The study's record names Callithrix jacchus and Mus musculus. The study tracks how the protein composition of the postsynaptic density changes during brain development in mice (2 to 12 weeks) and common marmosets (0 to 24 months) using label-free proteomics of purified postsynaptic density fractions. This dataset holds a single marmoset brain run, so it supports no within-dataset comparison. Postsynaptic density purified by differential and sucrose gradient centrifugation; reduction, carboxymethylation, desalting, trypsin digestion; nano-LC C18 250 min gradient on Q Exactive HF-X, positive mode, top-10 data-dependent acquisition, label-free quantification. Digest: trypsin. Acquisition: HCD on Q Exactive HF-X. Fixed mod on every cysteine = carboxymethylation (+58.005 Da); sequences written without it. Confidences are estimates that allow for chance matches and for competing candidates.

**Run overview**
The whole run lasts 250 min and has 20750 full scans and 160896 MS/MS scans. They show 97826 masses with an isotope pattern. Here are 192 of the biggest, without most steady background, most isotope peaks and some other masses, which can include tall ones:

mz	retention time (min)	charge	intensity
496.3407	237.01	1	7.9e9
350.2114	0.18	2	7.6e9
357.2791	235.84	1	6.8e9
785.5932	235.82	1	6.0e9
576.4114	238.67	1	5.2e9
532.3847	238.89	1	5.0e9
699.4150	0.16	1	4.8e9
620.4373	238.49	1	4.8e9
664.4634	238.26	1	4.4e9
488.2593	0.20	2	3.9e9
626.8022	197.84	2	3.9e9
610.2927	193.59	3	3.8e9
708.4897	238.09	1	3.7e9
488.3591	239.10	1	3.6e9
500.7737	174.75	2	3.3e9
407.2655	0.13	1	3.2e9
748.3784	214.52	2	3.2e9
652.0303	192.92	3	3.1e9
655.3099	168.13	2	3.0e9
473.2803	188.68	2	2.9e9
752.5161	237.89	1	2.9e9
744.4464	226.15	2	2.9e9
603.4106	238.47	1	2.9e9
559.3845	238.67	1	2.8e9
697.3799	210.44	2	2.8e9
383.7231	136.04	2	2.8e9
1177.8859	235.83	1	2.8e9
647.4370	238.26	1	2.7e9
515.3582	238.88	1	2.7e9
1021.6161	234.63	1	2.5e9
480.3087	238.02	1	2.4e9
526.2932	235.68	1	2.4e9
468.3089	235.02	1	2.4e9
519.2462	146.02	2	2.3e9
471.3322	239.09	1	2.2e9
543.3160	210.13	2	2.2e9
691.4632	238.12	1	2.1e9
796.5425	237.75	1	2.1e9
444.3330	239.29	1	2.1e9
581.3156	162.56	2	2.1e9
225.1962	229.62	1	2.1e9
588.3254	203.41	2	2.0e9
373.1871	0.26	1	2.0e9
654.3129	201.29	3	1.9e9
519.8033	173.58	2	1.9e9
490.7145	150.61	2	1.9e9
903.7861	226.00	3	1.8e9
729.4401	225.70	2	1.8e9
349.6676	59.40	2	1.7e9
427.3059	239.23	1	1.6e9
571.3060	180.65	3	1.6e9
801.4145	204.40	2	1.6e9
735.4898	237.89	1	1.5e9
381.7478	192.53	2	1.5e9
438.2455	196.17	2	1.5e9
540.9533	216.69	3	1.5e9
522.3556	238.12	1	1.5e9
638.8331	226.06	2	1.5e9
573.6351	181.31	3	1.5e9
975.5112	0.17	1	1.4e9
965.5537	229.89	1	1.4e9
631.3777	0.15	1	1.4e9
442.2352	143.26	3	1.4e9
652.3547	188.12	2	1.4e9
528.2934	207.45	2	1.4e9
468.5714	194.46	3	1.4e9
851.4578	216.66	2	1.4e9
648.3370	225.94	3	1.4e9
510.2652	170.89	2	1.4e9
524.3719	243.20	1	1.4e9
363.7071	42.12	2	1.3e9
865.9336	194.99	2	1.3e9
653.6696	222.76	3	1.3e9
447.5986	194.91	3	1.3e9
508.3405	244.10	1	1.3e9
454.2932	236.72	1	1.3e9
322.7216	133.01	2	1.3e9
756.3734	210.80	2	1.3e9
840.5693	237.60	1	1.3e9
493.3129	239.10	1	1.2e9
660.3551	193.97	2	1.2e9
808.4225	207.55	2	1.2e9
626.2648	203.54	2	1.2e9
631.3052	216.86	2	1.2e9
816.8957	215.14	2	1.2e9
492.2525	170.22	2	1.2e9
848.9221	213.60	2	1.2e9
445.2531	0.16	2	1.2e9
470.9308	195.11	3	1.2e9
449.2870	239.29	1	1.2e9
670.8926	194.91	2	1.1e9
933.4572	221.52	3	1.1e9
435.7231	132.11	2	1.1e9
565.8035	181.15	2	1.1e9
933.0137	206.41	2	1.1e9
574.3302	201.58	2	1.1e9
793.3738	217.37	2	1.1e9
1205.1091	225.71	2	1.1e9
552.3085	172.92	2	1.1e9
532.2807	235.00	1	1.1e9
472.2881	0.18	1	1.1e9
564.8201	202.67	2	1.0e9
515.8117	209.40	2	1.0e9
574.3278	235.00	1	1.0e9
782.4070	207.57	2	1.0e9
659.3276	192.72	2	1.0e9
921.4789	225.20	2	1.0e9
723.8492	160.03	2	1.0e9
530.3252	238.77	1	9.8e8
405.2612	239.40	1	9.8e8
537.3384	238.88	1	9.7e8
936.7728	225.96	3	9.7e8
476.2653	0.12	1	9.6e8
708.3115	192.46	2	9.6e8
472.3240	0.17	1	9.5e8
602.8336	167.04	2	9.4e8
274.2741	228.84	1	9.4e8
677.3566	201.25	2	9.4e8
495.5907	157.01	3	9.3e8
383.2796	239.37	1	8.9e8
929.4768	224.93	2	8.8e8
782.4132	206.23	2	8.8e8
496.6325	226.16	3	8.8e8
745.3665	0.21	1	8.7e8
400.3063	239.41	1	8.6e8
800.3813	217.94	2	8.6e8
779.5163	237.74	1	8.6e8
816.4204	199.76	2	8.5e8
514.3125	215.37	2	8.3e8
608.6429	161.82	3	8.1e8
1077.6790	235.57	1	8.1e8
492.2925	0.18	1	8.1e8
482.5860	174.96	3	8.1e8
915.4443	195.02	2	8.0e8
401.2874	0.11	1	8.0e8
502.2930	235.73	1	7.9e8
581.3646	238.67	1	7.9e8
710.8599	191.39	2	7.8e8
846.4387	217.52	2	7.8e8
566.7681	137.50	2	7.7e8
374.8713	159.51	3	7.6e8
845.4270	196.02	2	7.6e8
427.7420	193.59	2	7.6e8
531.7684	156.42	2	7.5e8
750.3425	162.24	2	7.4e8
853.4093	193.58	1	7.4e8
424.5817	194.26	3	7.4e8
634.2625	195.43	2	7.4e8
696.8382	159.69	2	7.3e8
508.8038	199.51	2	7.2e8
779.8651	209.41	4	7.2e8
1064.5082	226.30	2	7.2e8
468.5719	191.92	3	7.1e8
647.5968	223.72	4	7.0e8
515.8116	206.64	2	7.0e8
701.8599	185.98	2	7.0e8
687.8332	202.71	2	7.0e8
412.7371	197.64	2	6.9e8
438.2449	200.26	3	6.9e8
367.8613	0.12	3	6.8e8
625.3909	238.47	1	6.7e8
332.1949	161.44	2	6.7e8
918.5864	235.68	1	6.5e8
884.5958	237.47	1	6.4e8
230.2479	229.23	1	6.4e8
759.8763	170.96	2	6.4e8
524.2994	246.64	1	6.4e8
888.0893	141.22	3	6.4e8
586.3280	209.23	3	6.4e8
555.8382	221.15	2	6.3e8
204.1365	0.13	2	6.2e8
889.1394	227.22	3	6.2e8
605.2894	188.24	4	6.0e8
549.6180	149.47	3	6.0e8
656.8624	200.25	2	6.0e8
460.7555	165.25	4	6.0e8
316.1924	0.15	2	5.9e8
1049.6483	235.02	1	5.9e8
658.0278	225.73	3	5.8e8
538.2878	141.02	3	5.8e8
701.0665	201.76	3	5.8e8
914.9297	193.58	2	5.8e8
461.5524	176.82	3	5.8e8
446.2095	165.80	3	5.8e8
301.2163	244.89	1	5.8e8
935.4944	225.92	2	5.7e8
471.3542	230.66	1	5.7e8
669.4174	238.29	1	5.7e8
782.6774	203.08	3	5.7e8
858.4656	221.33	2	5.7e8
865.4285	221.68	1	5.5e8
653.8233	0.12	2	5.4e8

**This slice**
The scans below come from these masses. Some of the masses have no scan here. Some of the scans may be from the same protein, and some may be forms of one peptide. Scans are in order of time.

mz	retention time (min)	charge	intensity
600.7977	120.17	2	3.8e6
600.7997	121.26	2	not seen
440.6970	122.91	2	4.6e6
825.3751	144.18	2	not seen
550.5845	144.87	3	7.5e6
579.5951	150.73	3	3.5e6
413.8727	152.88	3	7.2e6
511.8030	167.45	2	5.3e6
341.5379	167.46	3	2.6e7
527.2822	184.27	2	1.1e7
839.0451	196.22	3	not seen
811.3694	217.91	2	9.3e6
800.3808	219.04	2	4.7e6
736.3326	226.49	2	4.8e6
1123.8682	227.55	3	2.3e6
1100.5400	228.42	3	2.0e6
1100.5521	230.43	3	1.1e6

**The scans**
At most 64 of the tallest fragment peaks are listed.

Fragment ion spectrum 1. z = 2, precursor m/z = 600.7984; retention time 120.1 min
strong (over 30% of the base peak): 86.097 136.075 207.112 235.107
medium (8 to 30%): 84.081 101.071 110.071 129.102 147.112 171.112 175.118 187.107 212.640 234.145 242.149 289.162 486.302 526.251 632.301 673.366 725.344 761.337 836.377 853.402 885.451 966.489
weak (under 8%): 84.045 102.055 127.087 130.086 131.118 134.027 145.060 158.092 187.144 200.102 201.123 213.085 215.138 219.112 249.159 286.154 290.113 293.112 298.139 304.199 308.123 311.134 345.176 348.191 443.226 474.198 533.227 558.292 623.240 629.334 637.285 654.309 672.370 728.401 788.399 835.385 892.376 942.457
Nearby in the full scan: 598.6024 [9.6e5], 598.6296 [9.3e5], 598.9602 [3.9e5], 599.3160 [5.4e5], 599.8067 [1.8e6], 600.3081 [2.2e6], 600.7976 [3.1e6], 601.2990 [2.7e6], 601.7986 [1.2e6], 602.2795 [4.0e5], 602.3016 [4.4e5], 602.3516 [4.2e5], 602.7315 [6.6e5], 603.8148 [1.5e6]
Best candidate: AYIQAQYESK (near certain, 99%)
Explained peaks: Imm-E-H2O (84.045), Imm-K-NH3 (84.081), Imm-L/I (86.097), Imm-Q (101.071), Imm-E (102.055), y1-H2O+ (129.102), y1-NH3+ (130.086), Imm-Y (136.075), y1+ (147.112), internal QA (200.102), a2+ (207.112), y2+ (234.145), b2+ (235.107), internal IQ (242.149), internal YE (293.112), y3-H2O+ (345.176), b3+ (348.191), y4+ (526.251), y5-NH3+ (637.285), y5+ (654.309), y6+ (725.344), y7-H2O+ (835.385), y7-NH3+ (836.377), y7+ (853.402), y8+ (966.489)

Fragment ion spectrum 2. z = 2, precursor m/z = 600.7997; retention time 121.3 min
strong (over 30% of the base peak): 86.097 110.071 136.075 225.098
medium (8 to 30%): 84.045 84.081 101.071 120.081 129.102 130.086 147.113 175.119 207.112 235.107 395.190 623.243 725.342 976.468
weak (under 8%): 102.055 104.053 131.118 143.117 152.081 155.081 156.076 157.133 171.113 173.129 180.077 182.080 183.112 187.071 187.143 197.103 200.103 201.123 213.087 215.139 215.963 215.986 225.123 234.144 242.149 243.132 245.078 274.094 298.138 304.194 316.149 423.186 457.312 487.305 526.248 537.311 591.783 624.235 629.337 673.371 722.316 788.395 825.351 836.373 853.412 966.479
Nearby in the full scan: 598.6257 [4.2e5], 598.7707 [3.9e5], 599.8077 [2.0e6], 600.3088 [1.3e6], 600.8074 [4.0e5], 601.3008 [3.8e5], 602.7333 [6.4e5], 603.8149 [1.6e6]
The same precursor as scan 1. The peaks in common include that scan's b2+, y1+, y2+, y4+, y6+ and y8+.
Best candidate: AYIQAQYESK (near certain, 99%)
Explained peaks: Imm-E-H2O (84.045), Imm-K-NH3 (84.081), Imm-L/I (86.097), Imm-Q (101.071), Imm-E (102.055), y1-H2O+ (129.102), y1-NH3+ (130.086), Imm-Y (136.075), y1+ (147.113), a2+ (207.112), y2+ (234.144), b2+ (235.107), y4+ (526.248), y6+ (725.342), y7-NH3+ (836.373), y8+ (966.479)

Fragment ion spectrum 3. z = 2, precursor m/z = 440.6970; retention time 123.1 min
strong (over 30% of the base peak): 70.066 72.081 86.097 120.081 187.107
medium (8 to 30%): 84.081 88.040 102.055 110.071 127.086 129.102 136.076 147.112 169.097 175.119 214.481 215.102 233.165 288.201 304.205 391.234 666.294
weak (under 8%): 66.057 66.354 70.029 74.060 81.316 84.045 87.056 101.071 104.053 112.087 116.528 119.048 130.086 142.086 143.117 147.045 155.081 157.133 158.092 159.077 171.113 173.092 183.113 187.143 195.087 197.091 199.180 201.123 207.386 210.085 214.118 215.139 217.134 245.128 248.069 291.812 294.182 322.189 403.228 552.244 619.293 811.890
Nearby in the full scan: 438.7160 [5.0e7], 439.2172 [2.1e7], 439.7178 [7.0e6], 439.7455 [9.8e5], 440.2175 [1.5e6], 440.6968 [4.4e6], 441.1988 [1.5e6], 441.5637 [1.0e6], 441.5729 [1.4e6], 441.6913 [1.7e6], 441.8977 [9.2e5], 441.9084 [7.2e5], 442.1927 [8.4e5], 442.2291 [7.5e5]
Best candidate: DVNCPFK (near certain, 98%)
Explained peaks: Imm-P (70.066), Imm-V (72.081), Imm-K-NH3 (84.081), Imm-N (87.056), a1+ (88.040), Imm-F (120.081), y1-H2O+ (129.102), y1-NH3+ (130.086), y1+ (147.112), a2+ (187.107), b2-H2O+ (197.091), internal VN (214.118), b2+ (215.102), internal PF-CO (217.134), internal PF (245.128), y2+ (294.182), y3+ (391.234), y4+ (552.244), y5+ (666.294)

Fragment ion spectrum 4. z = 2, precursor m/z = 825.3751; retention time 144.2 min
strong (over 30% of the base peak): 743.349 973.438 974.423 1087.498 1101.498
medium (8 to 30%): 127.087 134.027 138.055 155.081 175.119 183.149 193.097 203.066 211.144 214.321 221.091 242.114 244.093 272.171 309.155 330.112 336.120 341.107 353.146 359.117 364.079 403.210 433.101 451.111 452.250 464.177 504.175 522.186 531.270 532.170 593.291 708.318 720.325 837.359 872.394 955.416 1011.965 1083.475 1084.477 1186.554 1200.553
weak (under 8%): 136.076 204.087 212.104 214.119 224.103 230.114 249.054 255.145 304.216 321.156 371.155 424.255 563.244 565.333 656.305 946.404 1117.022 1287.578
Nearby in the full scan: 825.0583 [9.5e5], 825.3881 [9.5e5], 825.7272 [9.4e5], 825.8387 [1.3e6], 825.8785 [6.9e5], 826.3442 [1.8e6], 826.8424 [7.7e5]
Best candidate: GYDQVLHEDETTSR (near certain, 99%)
Explained peaks: Imm-Y (136.076), y1+ (175.119), a2+ (193.097), b2+ (221.091), b3+ (336.120), b4+ (464.177), b5+ (563.244), y5+ (593.291), y6+ (708.318), y7+ (837.359), y8+ (974.423), y9+ (1087.498), y10+ (1186.554)

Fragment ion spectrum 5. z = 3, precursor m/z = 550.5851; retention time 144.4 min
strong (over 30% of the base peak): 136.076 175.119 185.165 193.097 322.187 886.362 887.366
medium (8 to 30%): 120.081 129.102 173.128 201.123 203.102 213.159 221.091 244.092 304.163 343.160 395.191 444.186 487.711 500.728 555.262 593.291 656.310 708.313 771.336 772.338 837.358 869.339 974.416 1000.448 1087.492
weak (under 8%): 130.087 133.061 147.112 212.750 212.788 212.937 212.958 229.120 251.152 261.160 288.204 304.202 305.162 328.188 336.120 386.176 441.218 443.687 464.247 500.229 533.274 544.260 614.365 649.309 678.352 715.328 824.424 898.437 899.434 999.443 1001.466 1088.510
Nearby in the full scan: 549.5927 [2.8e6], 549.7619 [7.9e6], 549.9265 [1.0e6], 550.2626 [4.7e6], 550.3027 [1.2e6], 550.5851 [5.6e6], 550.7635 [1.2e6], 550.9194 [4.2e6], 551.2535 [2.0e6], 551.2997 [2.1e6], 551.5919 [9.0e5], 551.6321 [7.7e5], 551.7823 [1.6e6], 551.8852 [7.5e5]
Same neutral mass as scan 4, in a different charge state and at about the same time. The peaks in common include that scan's b2+, b3+, y1+, y5+, y6+, y7+, y8+ and y9+.
Best candidate: GYDQVLHEDETTSR (near certain, 99%)
Explained peaks: Imm-Y (136.076), y1+ (175.119), a2+ (193.097), b2+ (221.091), b3+ (336.120), internal DQV (343.160), y4+ (464.247), y8++ (487.711), y9++ (544.260), y5+ (593.291), y11-NH3++ (649.309), y6+ (708.313), y12++ (715.328), y7+ (837.358), y8+ (974.416), y9+ (1087.492)

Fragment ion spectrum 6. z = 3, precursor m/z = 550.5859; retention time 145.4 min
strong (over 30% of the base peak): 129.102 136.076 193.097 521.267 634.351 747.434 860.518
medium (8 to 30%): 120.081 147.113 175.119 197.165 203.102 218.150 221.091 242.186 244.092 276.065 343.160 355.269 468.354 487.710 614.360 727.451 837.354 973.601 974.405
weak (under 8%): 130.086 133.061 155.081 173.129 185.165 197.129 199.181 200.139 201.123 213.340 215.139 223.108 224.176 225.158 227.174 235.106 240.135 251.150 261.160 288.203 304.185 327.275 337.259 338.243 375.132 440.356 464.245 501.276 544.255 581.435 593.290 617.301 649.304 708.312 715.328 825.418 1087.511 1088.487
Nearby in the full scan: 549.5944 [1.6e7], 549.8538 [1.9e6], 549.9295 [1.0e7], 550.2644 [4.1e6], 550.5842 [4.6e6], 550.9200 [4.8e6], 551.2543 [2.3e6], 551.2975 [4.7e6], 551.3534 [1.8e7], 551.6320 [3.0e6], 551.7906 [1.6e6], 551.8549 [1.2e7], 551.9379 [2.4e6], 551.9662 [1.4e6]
The same neutral mass as scan 4, in a different charge state. Recurring here: that scan's b2+, y1+, y5+, y6+, y7+ and y8+.
Best candidate: GYDQVLHEDETTSR (near certain, 98%)
Explained peaks: Imm-Y (136.076), y1+ (175.119), a2+ (193.097), b2+ (221.091), internal DQV (343.160), y4+ (464.245), y8++ (487.710), y9++ (544.255), y5+ (593.290), y11-NH3++ (649.304), y6+ (708.312), y12++ (715.328), y7+ (837.354), y8+ (974.405)

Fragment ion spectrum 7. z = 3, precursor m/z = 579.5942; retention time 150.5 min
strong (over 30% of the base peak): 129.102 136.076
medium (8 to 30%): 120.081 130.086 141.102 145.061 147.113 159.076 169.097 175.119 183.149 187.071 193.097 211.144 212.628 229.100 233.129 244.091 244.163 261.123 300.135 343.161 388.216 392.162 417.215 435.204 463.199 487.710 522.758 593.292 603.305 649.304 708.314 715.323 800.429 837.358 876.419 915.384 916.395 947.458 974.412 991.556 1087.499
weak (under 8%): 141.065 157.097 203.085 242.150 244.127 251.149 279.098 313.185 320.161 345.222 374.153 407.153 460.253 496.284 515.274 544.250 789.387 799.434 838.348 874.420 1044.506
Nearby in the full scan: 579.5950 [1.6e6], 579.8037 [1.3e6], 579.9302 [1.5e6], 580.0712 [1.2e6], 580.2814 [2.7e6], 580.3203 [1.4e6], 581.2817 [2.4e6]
Against scan 6, this peptide measures about 87.02 Da heavier. Shared peaks include scan 6's y1+, y5+, y6+, y7+, y8+, y8++, y9++ and y12++.
Best candidate: SGYDQVLHEDETTSR (near certain, 99%)
Explained peaks: Imm-Y (136.076), b2+ (145.061), y1+ (175.119), internal DQV (343.161), internal YDQ (407.153), y8++ (487.710), y9++ (544.250), y5+ (593.292), y11-NH3++ (649.304), y6+ (708.314), y12++ (715.323), y7+ (837.358), y8+ (974.412), y9+ (1087.499)

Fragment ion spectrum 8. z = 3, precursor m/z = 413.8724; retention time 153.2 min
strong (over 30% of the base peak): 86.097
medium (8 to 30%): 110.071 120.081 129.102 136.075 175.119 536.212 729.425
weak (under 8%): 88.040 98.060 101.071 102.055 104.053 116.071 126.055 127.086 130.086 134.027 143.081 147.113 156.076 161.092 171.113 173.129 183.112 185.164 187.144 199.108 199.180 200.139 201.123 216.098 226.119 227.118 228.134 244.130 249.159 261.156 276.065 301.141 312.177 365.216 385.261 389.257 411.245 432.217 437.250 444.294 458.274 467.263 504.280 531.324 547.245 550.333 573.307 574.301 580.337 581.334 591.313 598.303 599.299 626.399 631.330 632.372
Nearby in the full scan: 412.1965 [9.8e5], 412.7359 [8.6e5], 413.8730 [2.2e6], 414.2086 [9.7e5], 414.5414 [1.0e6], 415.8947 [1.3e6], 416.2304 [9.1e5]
Best candidate: KLFDSICNNK (very likely, 90%)
Explained peaks: Imm-L/I (86.097), Imm-D (88.040), Imm-F (120.081), y1-H2O+ (129.102), y1-NH3+ (130.086), y1+ (147.113), y2-NH3+ (244.130), y2+ (261.156), b3+ (389.257), b4+ (504.280), y4+ (536.212), b5-H2O+ (573.307), b5+ (591.313)

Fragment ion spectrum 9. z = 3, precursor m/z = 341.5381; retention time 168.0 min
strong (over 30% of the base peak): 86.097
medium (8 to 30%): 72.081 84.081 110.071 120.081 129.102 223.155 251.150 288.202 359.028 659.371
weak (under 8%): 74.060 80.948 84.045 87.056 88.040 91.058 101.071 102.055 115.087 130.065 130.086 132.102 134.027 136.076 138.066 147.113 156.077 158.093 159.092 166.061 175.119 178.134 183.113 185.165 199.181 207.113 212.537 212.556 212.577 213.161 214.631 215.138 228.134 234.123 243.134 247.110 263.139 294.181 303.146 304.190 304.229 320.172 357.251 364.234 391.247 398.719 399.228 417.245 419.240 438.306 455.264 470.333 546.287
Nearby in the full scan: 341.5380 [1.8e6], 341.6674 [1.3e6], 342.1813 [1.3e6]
Best candidate: LLHIEELR (near certain, 99%)
Explained peaks: Imm-E-H2O (84.045), Imm-L/I (86.097), Imm-E (102.055), Imm-H (110.071), y1-NH3+ (158.093), y1+ (175.119), a2+ (199.181), internal IE-CO (215.138), internal LH-CO (223.155), internal IE (243.134), internal LH (251.150), y2+ (288.202), b3+ (364.234), y6++ (398.719), y3+ (417.245), y7++ (455.264), y4+ (546.287), y5+ (659.371)

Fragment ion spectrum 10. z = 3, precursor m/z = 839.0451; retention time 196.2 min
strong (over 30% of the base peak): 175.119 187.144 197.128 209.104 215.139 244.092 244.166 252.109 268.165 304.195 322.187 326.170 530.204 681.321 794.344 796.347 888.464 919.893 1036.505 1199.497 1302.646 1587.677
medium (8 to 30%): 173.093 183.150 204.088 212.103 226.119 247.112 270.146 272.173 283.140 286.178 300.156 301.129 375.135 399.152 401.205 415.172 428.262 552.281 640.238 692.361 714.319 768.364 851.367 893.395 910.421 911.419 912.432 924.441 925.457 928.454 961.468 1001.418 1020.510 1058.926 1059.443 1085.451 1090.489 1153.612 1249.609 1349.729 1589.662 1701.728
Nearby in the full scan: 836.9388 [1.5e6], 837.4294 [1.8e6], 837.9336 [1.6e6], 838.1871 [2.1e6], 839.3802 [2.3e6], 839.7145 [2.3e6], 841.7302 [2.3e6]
Best candidate: LTALDYHNPSGFNCKDETEFR (near certain, 99%)
Explained peaks: internal TA (173.093), y1+ (175.119), a2+ (187.144), b2-H2O+ (197.128), internal NP (212.103), b2+ (215.139), y3++ (226.119), internal HN (252.109), b3-H2O+ (268.165), b3+ (286.178), internal ALD (300.156), internal YH (301.129), y2+ (322.187), internal TALD (401.205), internal YHN (415.172), internal DYHN (530.204), y4+ (552.281), y5+ (681.321), y13++ (794.344), y6+ (796.347), y14++ (851.367), b8-NH3+ (911.419), y15++ (919.893), y7+ (924.441), b8+ (928.454), y16++ (1001.418), y17++ (1058.926), y8+ (1085.451), y9+ (1199.497), y13+ (1587.677), y14+ (1701.728)

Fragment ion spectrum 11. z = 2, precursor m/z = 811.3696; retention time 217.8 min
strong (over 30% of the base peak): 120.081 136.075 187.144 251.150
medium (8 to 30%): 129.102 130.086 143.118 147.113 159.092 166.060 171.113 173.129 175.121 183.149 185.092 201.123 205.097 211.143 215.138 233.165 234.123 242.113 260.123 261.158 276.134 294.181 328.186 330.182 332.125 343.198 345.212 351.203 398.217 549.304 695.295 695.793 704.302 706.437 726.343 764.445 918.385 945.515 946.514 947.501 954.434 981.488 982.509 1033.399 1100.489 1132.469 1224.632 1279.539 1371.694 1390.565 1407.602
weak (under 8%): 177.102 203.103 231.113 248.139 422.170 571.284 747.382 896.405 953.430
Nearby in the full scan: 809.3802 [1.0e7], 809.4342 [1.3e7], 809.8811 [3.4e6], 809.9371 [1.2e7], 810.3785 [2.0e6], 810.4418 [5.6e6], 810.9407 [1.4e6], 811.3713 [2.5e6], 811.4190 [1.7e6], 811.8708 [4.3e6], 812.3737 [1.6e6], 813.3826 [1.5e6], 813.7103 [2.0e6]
Best candidate: TIQFVDWCPTGFK + a sodium ion in place of a proton (+21.982 Da) (site open) (very likely, 90%)
Explained peaks: Imm-F (120.081), y1-H2O+ (129.102), y1-NH3+ (130.086), y1+ (147.113), Imm-W (159.092), internal GF-CO (177.102), a2+ (187.144), internal GF (205.097), b2+ (215.138), internal QF-CO (248.139), internal QF (276.134), y2+ (294.181), b3+ (343.198), y3+ (351.203), y5+ (549.304), y11-H2O++ (695.295), y11-NH3++ (695.793), y11++ (704.302), b6+ (726.343), y7+ (896.405), y8+ (1033.399), y9+ (1132.469), y10+ (1279.539), y11-NH3+ (1390.565), y11+ (1407.602)

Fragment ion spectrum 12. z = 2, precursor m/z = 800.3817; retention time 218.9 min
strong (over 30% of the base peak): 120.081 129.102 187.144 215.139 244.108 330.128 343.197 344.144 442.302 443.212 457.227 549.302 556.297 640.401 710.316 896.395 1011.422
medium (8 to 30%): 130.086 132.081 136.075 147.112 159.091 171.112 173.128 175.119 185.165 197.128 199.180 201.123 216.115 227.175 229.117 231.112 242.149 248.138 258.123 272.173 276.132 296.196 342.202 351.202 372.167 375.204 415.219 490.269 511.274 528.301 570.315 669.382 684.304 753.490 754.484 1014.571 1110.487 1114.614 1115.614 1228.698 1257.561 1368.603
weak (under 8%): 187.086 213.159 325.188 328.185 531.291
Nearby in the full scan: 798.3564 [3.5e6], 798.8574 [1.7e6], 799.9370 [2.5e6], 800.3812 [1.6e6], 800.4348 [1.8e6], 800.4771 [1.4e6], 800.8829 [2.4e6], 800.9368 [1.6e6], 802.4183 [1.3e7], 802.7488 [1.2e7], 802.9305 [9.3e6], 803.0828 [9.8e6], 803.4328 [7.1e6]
Compared with scan 11, the neutral mass is about 21.98 Da lighter. Shared peaks include that scan's b2+, b3+, y1+, y3+, y5+ and y7+. Shifted by that mass: that scan's y8+ to 1011.422, y9+ to 1110.487, y10+ to 1257.561.
Best candidate: TIQFVDWCPTGFK (near certain, 99%)
Explained peaks: Imm-F (120.081), y1-H2O+ (129.102), y1-NH3+ (130.086), y1+ (147.112), Imm-W (159.091), a2+ (187.144), b2-H2O+ (197.128), b2+ (215.139), internal IQ (242.149), internal QF-CO (248.138), internal QF (276.132), b3-H2O+ (325.188), b3+ (343.197), y3+ (351.202), internal QFV (375.204), b4+ (490.269), y5-H2O+ (531.291), y5+ (549.302), y11-H2O++ (684.304), y6+ (710.316), y7+ (896.395), y8+ (1011.422), y9+ (1110.487), y10+ (1257.561), y11-NH3+ (1368.603)

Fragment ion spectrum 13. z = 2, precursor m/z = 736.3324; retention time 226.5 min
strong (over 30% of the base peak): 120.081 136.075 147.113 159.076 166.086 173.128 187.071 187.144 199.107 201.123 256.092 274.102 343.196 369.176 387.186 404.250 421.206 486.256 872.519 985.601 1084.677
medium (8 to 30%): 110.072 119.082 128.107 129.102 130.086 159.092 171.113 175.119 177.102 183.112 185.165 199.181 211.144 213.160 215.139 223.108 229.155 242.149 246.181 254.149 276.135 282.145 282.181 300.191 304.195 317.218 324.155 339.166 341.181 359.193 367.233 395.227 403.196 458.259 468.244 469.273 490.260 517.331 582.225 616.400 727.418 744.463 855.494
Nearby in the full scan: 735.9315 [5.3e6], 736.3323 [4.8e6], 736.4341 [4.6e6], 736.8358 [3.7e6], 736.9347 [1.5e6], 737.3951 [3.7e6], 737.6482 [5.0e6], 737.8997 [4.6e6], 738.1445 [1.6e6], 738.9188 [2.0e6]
Relative to scan 12, this peptide measures about 128.10 Da lighter. The peaks in common include scan 12's b2+, b3+ and b4+. Moved by the same mass: scan 12's y3+ to 223.108 (y2+ here), y5+ to 421.206 (y4+ here), y6+ to 582.225 (y5+ here).
Best candidate: TIQFVDWCPTGF (near certain, 99%)
Explained peaks: Imm-F (120.081), Imm-W (159.092), y1+ (166.086), a2+ (187.144), b2+ (215.139), y2+ (223.108), y3+ (324.155), b3+ (343.196), y4-H2O+ (403.196), y4+ (421.206), b4+ (490.260), y5+ (582.225)

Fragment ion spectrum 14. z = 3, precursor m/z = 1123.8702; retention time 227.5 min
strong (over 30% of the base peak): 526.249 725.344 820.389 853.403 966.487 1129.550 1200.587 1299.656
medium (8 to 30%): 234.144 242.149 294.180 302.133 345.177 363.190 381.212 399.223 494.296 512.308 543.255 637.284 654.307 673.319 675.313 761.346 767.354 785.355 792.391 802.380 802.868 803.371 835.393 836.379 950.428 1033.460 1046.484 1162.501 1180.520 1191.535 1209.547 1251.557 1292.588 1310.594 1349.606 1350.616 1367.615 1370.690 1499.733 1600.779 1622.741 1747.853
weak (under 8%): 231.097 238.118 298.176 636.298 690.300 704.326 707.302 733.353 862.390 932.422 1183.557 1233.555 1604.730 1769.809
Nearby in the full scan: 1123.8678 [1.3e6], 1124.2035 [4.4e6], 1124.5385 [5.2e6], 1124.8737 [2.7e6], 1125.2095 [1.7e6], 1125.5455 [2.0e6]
Relative to scan 2, the neutral mass is about 2169.00 Da heavier. Shared peaks include scan 2's y2+, y4+, y6+ and y8+.
Best candidate: SPLTICFPEYTGPSAFTEAVAYIQAQYESK (near certain, 99%)
Explained peaks: internal TE (231.097), y2+ (234.144), internal IQ (242.149), b3+ (298.176), internal TEA (302.133), y3-H2O+ (345.177), y3+ (363.190), b4-H2O+ (381.212), b4+ (399.223), b5-H2O+ (494.296), b5+ (512.308), y4+ (526.249), y5-H2O+ (636.298), y5-NH3+ (637.284), y5+ (654.307), b6+ (673.319), y6+ (725.344), internal PLTICF (733.353), a7+ (792.391), b7-H2O+ (802.380), b7+ (820.389), y7-H2O+ (835.393), y7-NH3+ (836.379), y7+ (853.403), y8+ (966.487), b9+ (1046.484), y9+ (1129.550), y10-NH3+ (1183.557), b10-H2O+ (1191.535), y10+ (1200.587), b10+ (1209.547), b11-H2O+ (1292.588), y11+ (1299.656), b11+ (1310.594), b12-H2O+ (1349.606), b12-H2O+ isotope (1350.616), b12+ (1367.615), y12+ (1370.690), y13+ (1499.733), y14+ (1600.779), b15-H2O+ (1604.730), b15+ (1622.741), y15+ (1747.853), b16+ (1769.809)

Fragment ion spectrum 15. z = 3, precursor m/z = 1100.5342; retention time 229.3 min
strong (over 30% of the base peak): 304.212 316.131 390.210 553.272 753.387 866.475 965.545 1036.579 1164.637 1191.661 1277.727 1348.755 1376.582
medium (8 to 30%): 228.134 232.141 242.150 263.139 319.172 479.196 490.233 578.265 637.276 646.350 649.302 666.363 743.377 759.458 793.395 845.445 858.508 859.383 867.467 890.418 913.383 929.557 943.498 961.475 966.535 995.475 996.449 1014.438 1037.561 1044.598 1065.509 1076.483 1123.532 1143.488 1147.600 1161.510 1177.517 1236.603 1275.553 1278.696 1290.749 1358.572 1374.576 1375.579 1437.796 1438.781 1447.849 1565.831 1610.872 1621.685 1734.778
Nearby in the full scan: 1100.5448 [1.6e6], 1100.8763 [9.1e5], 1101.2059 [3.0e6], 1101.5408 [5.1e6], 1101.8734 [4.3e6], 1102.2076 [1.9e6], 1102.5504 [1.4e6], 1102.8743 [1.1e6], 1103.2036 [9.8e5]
Best candidate: EIYTHVTCATDTNNIQFVFDAVTDVIIAK (very likely, 90%)
Explained peaks: b6+ (743.377), y7+ (759.458), b15-NH3++ (859.383), y9+ (929.557), b17-H2O++ (996.449), y10+ (1044.598), b9+ (1076.483), b10+ (1177.517), y11+ (1191.661), y12+ (1290.749), b12-H2O+ (1375.579), y13+ (1437.796), y14+ (1565.831), b14+ (1621.685), b15+ (1734.778)

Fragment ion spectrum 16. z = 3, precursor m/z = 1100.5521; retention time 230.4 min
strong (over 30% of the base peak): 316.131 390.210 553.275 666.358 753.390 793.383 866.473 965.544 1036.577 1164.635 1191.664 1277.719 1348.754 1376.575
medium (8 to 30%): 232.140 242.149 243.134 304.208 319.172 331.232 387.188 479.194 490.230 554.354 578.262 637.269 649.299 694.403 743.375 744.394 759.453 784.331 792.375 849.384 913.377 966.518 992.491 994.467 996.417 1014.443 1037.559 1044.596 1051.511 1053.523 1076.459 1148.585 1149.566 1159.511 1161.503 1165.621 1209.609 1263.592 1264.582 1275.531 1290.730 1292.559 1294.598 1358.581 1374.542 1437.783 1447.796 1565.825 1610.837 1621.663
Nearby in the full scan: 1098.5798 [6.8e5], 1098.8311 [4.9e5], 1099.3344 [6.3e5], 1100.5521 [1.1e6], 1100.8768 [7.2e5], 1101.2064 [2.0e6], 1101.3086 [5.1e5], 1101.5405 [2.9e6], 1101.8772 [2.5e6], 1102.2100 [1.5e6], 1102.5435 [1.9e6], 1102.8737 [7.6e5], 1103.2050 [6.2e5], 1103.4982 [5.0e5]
The same precursor as scan 15. Shared peaks include that scan's b6+, b9+, b14+, y7+, y10+, y11+, y12+ and y13+.
Best candidate: EIYTHVTCATDTNNIQFVFDAVTDVIIAK (very likely, 90%)
Explained peaks: b2+ (243.134), y3+ (331.232), b6+ (743.375), y7+ (759.453), y10+ (1044.596), y19-NH3++ (1053.523), b9+ (1076.459), b10-H2O+ (1159.511), y11+ (1191.664), y12+ (1290.730), b11+ (1292.559), y13+ (1437.783), b14+ (1621.663)

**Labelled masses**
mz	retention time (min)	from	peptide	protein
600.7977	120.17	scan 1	AYIQAQYESK	a variant or close relative of GNAO1
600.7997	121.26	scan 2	AYIQAQYESK	a variant or close relative of GNAO1
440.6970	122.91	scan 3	DVNCPFK	C14orf166
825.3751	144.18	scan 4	GYDQVLHEDETTSR	a variant or close relative of GNAO1
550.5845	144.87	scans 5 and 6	GYDQVLHEDETTSR	a variant or close relative of GNAO1
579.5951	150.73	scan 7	SGYDQVLHEDETTSR	a variant or close relative of GNAO1
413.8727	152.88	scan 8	KLFDSICNNK	a variant or close relative of GNAO1
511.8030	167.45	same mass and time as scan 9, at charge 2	LLHIEELR	C14orf166
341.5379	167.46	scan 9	LLHIEELR	C14orf166
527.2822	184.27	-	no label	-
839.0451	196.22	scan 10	LTALDYHNPSGFNCKDETEFR	C14orf166
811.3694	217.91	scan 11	TIQFVDWCPTGFK + a sodium ion in place of a proton (+21.982 Da) (site open)	Tuba1a (or a close relative)
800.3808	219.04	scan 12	TIQFVDWCPTGFK	Tuba1a (or a close relative)
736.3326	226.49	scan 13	TIQFVDWCPTGF	Tuba1a (or a close relative)
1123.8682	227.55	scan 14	SPLTICFPEYTGPSAFTEAVAYIQAQYESK	a variant or close relative of GNAO1
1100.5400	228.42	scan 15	EIYTHVTCATDTNNIQFVFDAVTDVIIAK	a variant or close relative of GNAO1
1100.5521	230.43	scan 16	EIYTHVTCATDTNNIQFVFDAVTDVIIAK	a variant or close relative of GNAO1

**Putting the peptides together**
- Scans 1, 2, 4, 5, 6, 7, 8, 14, 15 and 16: 6 peptides of Guanine nucleotide-binding protein G(o) subunit alpha (GNAO1, A0A2R8P4V7) or of its close relatives.
- Scans 3, 9 and 10: 3 peptides of RNA transcription, translation and transport factor protein (C14orf166, U3DVX0). These scans cover residues 6-26, 66-72 and 206-213 of its 244 residues.
- Scans 11, 12 and 13: 2 peptides of Tubulin alpha-1A chain (Tuba1a, P68369, Mus musculus). These scans cover residues 340-352 of its 451 residues. Each could also come from a close relative.